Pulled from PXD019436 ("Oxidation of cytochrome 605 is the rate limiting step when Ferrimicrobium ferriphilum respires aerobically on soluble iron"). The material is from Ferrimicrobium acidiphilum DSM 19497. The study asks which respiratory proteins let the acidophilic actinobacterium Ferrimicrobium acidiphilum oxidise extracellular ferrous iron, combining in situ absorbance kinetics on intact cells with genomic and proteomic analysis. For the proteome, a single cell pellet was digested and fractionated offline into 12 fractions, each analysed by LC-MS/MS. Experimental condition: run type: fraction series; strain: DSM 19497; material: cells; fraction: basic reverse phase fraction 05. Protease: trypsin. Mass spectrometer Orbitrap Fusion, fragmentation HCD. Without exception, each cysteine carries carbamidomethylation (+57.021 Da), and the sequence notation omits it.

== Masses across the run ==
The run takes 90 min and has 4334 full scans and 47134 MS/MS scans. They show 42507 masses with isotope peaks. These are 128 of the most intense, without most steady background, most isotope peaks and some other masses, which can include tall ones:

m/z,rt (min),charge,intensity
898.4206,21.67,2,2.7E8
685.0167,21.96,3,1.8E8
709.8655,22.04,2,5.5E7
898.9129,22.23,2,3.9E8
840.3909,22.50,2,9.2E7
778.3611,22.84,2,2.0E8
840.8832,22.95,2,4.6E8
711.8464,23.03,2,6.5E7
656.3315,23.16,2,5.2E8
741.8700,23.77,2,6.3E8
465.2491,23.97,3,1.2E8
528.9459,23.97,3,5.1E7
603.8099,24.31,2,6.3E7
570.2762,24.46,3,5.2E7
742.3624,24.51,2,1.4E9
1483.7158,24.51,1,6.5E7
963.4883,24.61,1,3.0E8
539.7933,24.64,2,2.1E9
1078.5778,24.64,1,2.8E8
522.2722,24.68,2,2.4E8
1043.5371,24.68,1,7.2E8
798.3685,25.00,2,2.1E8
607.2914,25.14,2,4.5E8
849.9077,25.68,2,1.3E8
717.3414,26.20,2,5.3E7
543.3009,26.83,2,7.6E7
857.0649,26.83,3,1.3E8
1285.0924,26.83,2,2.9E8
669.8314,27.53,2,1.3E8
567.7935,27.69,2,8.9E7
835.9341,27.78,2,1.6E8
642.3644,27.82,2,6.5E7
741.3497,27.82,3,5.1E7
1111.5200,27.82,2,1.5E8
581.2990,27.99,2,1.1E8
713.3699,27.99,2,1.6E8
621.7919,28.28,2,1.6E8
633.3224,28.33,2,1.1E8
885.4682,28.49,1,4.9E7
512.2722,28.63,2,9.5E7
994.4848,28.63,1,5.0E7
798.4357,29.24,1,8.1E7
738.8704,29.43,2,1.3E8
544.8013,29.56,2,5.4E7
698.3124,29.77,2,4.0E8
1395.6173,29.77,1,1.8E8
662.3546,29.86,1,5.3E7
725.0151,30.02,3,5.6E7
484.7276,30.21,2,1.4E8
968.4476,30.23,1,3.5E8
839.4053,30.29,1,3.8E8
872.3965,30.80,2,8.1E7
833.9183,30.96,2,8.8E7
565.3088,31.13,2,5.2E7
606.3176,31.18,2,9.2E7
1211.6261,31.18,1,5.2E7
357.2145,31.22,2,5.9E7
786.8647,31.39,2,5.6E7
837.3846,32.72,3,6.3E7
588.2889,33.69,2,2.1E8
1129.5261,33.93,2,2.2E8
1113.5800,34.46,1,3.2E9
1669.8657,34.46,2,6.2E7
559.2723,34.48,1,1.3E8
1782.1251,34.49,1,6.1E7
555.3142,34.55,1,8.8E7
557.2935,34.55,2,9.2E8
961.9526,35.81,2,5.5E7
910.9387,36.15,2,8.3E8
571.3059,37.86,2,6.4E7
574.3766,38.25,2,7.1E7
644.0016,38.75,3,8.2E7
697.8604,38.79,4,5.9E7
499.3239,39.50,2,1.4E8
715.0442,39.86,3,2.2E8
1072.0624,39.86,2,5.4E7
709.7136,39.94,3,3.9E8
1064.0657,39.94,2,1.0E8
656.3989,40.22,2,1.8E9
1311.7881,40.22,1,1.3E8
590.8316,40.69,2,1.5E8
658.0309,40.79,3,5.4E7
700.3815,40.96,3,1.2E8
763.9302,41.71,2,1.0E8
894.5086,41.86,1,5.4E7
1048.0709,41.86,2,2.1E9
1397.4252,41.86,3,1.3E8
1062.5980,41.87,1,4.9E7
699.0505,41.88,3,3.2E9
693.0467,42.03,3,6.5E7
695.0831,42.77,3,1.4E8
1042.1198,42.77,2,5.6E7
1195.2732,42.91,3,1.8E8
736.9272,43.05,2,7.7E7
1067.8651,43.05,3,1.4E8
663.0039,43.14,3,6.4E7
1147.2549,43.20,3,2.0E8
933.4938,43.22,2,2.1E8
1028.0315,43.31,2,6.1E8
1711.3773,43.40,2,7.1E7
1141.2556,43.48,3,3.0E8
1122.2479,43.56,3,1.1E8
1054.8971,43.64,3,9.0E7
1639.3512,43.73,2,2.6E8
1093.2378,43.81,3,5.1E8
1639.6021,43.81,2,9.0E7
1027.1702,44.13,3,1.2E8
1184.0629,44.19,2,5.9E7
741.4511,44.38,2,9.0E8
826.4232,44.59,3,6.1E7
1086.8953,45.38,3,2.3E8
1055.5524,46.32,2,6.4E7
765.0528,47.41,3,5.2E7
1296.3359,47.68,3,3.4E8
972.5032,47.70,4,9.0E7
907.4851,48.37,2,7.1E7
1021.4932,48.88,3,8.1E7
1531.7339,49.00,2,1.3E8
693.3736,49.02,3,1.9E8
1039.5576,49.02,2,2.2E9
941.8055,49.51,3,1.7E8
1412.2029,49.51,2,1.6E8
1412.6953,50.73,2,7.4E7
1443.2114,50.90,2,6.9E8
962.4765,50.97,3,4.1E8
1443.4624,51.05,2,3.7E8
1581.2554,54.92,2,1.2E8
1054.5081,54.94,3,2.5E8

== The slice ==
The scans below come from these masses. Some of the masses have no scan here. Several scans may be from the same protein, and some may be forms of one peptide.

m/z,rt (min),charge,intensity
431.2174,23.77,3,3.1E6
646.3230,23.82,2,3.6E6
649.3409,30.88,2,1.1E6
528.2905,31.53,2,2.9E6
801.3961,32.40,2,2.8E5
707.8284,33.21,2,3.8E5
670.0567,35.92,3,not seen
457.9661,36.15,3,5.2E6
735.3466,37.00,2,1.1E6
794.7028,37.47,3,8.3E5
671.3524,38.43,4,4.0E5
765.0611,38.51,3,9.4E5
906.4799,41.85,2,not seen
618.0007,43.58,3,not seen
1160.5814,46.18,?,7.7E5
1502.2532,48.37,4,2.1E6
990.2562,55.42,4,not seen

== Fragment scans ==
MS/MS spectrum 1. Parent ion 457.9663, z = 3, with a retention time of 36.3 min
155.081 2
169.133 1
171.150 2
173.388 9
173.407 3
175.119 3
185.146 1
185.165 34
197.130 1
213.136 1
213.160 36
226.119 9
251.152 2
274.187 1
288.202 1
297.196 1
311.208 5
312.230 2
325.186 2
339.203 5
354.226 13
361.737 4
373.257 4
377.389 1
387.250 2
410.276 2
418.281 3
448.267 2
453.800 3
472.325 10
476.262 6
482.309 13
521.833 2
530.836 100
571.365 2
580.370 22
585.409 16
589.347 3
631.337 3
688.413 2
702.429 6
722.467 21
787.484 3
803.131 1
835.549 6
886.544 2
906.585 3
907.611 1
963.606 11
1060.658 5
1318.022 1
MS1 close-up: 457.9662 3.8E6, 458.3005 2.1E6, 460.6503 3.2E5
Best candidate: LVVPGALHLVVVR
Est. probability: 0.99
Lower-ranked matches: none
Annotation:
530.836,y10++
213.160,b2
185.165,a2
580.370,y11++
722.467,y6
585.409,y5
354.226,y10+++
482.309,y9++
963.606,y9
472.325,y4
226.119,int(PGA)
476.262,int(PGALH)
835.549,y7
339.203,int(PGAL)
1060.658,y10
373.257,y3
361.737,y6++
453.800,y8++
589.347,int(PGALHL)
175.119,y1
418.281,y7++
787.484,b8
906.585,y8
155.081,int(PG)
312.230,b3
387.250,y11+++
251.152,int(LH)
325.186,int(VPGA)
274.187,y2
169.133,int(VP-CO)
197.130,int(VP)

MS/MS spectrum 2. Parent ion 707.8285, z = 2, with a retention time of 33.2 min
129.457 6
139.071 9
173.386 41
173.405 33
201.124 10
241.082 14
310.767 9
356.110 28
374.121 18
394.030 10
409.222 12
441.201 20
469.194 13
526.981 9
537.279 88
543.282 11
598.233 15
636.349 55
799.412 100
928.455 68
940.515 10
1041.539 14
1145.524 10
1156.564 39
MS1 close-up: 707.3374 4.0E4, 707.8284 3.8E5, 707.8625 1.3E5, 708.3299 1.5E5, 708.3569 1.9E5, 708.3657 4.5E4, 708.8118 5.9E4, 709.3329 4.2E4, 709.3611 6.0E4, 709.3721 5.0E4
Best candidate: EEDLEYVGASFR
Est. probability: 0.99
Lower-ranked matches: none
Annotation:
799.412,y7
537.279,y5
928.455,y8
636.349,y6
1156.564,y10
356.110,b3-H2O
374.121,b3
598.233,b5-H2O
241.082,b2-H2O
1041.539,y9
469.194,b4-H2O
409.222,y3

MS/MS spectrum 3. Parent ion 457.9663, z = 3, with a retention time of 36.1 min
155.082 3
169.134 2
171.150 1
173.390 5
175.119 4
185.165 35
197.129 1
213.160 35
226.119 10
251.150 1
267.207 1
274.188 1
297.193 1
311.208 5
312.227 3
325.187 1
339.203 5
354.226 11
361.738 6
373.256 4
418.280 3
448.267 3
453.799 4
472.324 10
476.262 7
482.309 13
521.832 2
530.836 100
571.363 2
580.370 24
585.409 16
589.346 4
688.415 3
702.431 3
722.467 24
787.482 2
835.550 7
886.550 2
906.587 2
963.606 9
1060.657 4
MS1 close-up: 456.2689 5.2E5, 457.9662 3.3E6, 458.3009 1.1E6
The same precursor as scan 1 and at about the same time. The peaks in common include scan 1's y8, y8++, y9, y9++, y10, y10++, y10+++ and y11++.
Best candidate: LVVPGALHLVVVR
Est. probability: 0.99
Lower-ranked matches: none
Annotation:
530.836,y10++
213.160,b2
185.165,a2
722.467,y6
580.370,y11++
585.409,y5
482.309,y9++
354.226,y10+++
472.324,y4
226.119,int(PGA)
963.606,y9
476.262,int(PGALH)
835.550,y7
361.738,y6++
339.203,int(PGAL)
373.256,y3
1060.657,y10
175.119,y1
589.346,int(PGALHL)
453.799,y8++
418.280,y7++
312.227,b3
155.082,int(PG)
787.482,b8
906.587,y8
169.134,int(VP-CO)
274.188,y2
251.150,int(LH)
197.129,int(VP)
325.187,int(VPGA)

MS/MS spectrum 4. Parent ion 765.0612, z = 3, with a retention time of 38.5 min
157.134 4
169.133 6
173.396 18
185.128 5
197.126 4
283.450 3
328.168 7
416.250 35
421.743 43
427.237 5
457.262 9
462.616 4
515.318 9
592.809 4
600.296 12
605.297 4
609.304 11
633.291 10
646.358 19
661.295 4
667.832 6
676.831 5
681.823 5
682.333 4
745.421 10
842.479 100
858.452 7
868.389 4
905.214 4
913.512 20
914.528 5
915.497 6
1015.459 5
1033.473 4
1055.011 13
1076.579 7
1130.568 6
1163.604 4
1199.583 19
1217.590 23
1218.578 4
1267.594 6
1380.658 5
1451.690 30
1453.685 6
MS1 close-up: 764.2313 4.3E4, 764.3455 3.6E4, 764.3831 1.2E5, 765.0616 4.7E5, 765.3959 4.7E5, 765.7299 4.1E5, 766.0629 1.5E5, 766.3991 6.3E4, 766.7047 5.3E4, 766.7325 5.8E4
Best candidate: LAFFEHLGSQSYAPVMVPATK
Est. probability: 0.99
Lower-ranked matches: none
Annotation:
842.479,y8
421.743,y8++
416.250,y4
1451.690,b13
1217.590,b11
913.512,y9
1199.583,b11-H2O
646.358,y6
600.296,b11-H2O++
609.304,b11++
745.421,y7
457.262,y9++
515.318,y5
328.168,int(PVM)
858.452,b7
1076.579,y10
1130.568,b10
169.133,int(PV-CO)
681.823,b12-H2O++
1380.658,b12
185.128,b2
427.237,int(PVMV)
197.126,int(PV)
1163.604,y11
157.134,a2

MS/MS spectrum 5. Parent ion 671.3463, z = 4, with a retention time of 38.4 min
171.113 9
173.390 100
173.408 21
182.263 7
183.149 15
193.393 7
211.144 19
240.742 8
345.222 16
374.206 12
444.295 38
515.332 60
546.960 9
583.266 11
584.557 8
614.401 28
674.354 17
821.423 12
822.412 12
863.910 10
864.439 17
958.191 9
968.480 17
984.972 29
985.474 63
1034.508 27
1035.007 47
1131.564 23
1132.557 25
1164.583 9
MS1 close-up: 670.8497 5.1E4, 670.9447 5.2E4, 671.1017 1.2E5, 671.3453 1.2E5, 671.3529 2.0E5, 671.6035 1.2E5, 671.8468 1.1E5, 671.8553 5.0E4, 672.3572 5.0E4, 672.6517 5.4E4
Best candidate: unknown

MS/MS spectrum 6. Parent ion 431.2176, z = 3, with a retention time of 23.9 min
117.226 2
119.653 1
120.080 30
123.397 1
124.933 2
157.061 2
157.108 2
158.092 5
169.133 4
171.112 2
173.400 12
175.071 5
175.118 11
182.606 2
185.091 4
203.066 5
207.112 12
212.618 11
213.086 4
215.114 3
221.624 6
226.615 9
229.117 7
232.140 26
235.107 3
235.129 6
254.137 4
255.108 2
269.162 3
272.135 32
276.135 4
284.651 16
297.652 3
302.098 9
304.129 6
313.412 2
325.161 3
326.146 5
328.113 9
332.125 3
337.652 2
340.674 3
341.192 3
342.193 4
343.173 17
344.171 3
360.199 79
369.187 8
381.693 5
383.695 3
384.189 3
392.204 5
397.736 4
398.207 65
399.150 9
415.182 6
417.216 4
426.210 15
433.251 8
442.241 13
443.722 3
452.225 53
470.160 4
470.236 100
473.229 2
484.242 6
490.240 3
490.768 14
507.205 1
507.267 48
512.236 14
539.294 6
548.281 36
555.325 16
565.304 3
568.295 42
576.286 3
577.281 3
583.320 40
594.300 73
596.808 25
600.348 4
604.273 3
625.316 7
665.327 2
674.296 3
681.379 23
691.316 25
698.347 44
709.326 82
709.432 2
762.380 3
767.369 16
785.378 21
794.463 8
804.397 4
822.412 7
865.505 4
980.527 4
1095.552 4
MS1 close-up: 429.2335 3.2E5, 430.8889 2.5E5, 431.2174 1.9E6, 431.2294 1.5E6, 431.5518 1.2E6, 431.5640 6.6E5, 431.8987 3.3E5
Best candidate: RDPTLDSFQGR
Est. probability: 0.99
Lower-ranked matches: none
Annotation:
470.236,b4
709.326,y6
360.199,y3
594.300,y5
452.225,b4-H2O
507.267,y4
698.347,b6
583.320,b5
272.135,b2
120.080,imm. F
232.140,y2
691.316,y6-H2O
785.378,b7
343.173,y3-NH3
555.325,a5
767.369,b7-H2O
442.241,a4
207.112,int(SF-CO)
175.118,y1
226.615,b4-H2O++
369.187,b3
822.412,y7
229.117,int(LD)
158.092,y1-NH3
175.071,int(DS-CO)
203.066,int(DS)
213.086,int(DP)
804.397,y7-H2O
185.091,int(DP-CO)
276.135,int(FQ)
254.137,y4++
384.189,b7-H2O++
490.240,y4-NH3
215.114,y2-NH3
565.304,b5-H2O
340.674,b6-H2O++
297.652,y5++
576.286,y5-H2O
341.192,a3
235.107,int(SF)
255.108,b2-NH3
157.108,y1-H2O
Another precursor seems to contribute: VPDDALIHAQGR [z=3] - y5 568.295, y6 681.379, y7 794.463, y8 865.505, y9 980.527, y10 1095.552

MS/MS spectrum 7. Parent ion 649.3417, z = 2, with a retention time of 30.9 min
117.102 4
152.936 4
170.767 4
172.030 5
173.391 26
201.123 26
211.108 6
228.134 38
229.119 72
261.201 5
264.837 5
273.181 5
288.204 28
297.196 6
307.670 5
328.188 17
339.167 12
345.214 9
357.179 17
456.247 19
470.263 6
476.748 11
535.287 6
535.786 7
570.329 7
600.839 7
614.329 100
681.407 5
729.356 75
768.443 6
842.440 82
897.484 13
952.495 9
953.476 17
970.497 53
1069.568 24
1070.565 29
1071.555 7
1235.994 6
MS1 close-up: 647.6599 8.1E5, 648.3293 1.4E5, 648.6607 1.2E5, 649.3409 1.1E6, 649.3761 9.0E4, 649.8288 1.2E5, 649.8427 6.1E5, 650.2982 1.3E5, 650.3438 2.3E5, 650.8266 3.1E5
Best candidate: VEVQIDPNDLR
Est. probability: 0.99
Lower-ranked matches: none
Annotation:
614.329,y5
842.440,y7
729.356,y6
229.119,b2
970.497,y8
228.134,int(VQ)
1070.565,y9 iso1
288.204,y2
201.123,a2
1069.568,y9
456.247,b4
953.476,y8-NH3
328.188,b3
357.179,int(EVQ)
339.167,int(EVQ-H2O)
476.748,y8-H2O++
952.495,y8-H2O
535.786,y9++ iso1
211.108,b2-H2O
470.263,int(EVQI)
535.287,y9++
307.670,y5++

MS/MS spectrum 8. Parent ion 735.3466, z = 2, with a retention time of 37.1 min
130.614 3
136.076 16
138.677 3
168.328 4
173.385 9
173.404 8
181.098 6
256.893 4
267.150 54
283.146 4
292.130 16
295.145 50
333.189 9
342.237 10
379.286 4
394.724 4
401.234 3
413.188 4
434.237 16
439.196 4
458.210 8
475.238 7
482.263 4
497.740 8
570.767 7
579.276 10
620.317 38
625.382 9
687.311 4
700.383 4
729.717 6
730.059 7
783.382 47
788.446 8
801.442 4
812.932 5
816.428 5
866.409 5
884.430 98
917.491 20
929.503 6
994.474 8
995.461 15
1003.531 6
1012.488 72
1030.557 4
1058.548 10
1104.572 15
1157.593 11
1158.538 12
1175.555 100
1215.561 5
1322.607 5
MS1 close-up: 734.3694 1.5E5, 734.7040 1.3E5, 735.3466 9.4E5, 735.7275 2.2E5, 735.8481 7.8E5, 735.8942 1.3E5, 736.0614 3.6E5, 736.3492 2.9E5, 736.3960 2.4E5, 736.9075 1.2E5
Best candidate: FFYQTYWTGTR
Est. probability: 0.99
Lower-ranked matches: none
Annotation:
1175.555,y9
884.430,y7
1012.488,y8
267.150,a2
295.145,b2
783.382,y6
620.317,y5
136.076,imm. Y
292.130,int(YQ)
434.237,y4
995.461,y8-NH3
579.276,y9-H2O++
333.189,y3
994.474,y8-H2O
497.740,y8-H2O++
458.210,b3
687.311,b5
439.196,int(FYQ)

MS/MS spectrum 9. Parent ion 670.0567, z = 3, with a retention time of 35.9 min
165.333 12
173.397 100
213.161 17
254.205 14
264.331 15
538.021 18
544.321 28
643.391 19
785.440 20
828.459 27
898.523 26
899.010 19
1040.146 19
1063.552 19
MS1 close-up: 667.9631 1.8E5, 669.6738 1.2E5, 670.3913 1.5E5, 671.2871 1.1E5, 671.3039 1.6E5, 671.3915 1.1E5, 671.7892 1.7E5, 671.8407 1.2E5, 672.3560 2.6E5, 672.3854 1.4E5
Best candidate: LVVQGVDKELVGQVAANIR
Est. probability: 0.60
Lower-ranked matches: none
Annotation:
544.321,y5
828.459,y8
898.523,y17++
643.391,y6
213.161,b2

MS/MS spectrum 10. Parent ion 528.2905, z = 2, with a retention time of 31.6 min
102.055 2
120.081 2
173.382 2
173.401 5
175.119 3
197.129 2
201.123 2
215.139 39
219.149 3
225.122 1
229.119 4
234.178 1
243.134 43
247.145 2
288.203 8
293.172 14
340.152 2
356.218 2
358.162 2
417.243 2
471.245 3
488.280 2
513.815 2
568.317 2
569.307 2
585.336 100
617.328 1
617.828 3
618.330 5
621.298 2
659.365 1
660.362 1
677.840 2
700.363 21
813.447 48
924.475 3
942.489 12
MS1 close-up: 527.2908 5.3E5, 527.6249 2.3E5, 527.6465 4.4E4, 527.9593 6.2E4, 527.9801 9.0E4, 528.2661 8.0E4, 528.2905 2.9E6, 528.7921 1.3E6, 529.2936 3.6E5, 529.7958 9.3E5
Best candidate: LELDPAEIR
Est. probability: 0.99
Lower-ranked matches: none
Annotation:
585.336,y5
813.447,y7
243.134,b2
215.139,a2
700.363,y6
293.172,y5++
942.489,y8
288.203,y2
229.119,int(LD)
924.475,y8-H2O
175.119,y1
471.245,b4
417.243,y3
356.218,b3
201.123,int(LD-CO)
488.280,y4
358.162,int(ELD)
340.152,int(ELD-H2O)
102.055,imm. E
225.122,b2-H2O

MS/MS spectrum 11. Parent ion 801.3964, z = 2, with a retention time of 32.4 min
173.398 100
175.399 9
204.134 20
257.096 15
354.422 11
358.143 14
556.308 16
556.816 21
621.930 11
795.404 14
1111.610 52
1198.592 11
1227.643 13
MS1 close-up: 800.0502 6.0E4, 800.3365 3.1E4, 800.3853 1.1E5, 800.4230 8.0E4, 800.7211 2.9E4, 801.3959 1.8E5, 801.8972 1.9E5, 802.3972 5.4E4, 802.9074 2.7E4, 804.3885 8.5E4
Best candidate: (+42.01)-TMTDPAQQEQIIGK
Est. probability: 0.60
Lower-ranked matches: none
Annotation:
1111.610,y10
204.134,y2
556.308,y10++
257.096,b2-H2O
358.143,b3-H2O

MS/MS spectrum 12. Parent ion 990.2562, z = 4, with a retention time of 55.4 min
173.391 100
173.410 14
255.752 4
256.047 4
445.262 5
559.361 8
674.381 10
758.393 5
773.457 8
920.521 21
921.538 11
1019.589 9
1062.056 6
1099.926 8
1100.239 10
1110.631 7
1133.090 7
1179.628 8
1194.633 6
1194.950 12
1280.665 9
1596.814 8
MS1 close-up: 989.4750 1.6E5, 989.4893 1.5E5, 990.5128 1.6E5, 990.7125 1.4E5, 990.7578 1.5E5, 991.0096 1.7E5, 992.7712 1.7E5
Best candidate: NVLCALSGGVDSTVAAVLTHEAVGDQLTCVFVDTGLLR
Est. probability: 0.60
Lower-ranked matches: none
Annotation:
920.521,y8
674.381,y6
1019.589,y9
1280.665,y11
773.457,y7
559.361,y5
1179.628,y10
1596.814,b17-H2O
1133.090,b23++
758.393,b7

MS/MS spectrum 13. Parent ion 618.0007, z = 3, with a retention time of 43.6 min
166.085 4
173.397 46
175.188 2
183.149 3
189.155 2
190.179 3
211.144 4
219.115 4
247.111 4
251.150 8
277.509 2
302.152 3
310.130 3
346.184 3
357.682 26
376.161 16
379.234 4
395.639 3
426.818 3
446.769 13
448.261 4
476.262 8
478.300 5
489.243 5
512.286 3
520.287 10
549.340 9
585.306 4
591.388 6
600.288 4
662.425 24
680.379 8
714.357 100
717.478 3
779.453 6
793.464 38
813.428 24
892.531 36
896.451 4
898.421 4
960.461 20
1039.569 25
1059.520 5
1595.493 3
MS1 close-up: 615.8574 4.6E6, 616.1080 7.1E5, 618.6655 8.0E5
Best candidate: unknown

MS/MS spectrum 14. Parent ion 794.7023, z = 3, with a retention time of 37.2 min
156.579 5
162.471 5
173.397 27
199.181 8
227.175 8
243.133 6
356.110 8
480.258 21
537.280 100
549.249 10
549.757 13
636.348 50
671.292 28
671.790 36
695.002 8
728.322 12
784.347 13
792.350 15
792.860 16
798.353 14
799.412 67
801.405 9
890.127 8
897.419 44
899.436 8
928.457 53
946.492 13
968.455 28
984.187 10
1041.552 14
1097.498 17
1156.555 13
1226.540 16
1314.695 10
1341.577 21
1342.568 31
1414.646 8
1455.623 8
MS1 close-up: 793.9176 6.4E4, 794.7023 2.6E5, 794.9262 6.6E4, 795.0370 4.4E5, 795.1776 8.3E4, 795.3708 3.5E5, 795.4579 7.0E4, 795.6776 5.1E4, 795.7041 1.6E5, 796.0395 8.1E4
Relative to scan 2, the neutral mass is about 967.44 Da heavier. Shared peaks include scan 2's y5, y6, y7, y8, y9 and y10. Shifted by that mass: that scan's b3 to 1341.577 (b12 here).
Best candidate: IAAHQ(+0.98)M(+15.99)EVAEEDLEYVGASFR
Est. probability: 0.90
Lower-ranked matches: none
Annotation:
537.280,y5
799.412,y7
928.457,y8
636.348,y6
897.419,b8
671.790,b12++ iso1
671.292,b12++
968.455,b9
1341.577,b12
480.258,y4
1097.498,b10
1226.540,b11
792.350,b14++
1041.552,y9
798.353,b7
1156.555,y10
549.249,b10++
1414.646,y12
243.133,int(LE)

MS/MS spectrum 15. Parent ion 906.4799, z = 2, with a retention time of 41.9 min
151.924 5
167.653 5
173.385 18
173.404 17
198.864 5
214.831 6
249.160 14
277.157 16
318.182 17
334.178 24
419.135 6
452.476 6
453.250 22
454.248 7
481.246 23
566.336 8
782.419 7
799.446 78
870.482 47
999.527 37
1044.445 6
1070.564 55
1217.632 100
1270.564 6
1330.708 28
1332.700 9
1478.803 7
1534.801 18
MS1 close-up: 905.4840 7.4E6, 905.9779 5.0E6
Best candidate: YLGFIFAEAPGQAGTLR isolated at M+1
Est. probability: 0.99
Lower-ranked matches: none
Annotation:
1217.632,y12
799.446,y8
1070.564,y11
870.482,y9
999.527,y10
1330.708,y13
334.178,b3
481.246,b4
453.250,a4
1534.801,y15
318.182,int(LGF)
277.157,b2
249.160,a2
782.419,y8-NH3

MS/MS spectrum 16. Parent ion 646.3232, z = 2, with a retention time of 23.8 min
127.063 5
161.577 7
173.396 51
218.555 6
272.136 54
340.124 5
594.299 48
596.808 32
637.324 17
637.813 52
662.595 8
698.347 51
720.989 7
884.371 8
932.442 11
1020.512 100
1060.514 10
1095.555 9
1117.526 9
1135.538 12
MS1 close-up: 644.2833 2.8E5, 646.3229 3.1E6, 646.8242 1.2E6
Same neutral mass as scan 6, at another charge and at about the same time. Shared peaks include that scan's b2, b6 and y5.
Best candidate: RDPTLDSFQGR
Est. probability: 0.99
Lower-ranked matches: none
Annotation:
1020.512,y9
272.136,b2
637.813,p-NH3++
698.347,b6
594.299,y5
637.324,p-H2O++
1135.538,y10
932.442,b8
1060.514,b9
1117.526,b10

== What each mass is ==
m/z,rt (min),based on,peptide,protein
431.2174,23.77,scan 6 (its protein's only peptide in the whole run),RDPTLDSFQGR,gndA (rests on one peptide)
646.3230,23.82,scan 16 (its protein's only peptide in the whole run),RDPTLDSFQGR,gndA (rests on one peptide)
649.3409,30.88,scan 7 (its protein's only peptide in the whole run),VEVQIDPNDLR,prfA (rests on one peptide)
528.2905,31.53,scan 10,LELDPAEIR,cutL1
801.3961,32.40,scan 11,(+42.01)-TMTDPAQQEQIIGK (uncertain),"cutL1, if the peptide is right"
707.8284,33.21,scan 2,EEDLEYVGASFR,cutL1
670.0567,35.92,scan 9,LVVQGVDKELVGQVAANIR (uncertain),"rplF, if the peptide is right"
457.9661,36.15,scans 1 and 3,LVVPGALHLVVVR,cutL1
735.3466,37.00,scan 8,FFYQTYWTGTR,lldD
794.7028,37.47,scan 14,IAAHQ(+0.98)M(+15.99)EVAEEDLEYVGASFR,cutL1
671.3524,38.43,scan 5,unassigned,-
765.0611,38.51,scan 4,LAFFEHLGSQSYAPVMVPATK,DUF4268 domain-containing protein (A0A0D8FXP1)
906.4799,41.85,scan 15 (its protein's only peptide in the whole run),YLGFIFAEAPGQAGTLR isolated at M+1,bacD (rests on one peptide)
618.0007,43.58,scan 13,unassigned,-
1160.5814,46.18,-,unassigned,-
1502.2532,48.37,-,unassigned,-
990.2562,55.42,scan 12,NVLCALSGGVDSTVAAVLTHEAVGDQLTCVFVDTGLLR (uncertain),"guaA, if the peptide is right"

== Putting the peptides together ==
- Scans 1, 2, 3, 10 and 14: 4 peptides of Carbon monoxide dehydrogenase large chain (cutL1, A0A0D8FW69). These scans cover residues 36-48, 394-402 and 576-596 of its 792 residues. Scan 11 may belong here too.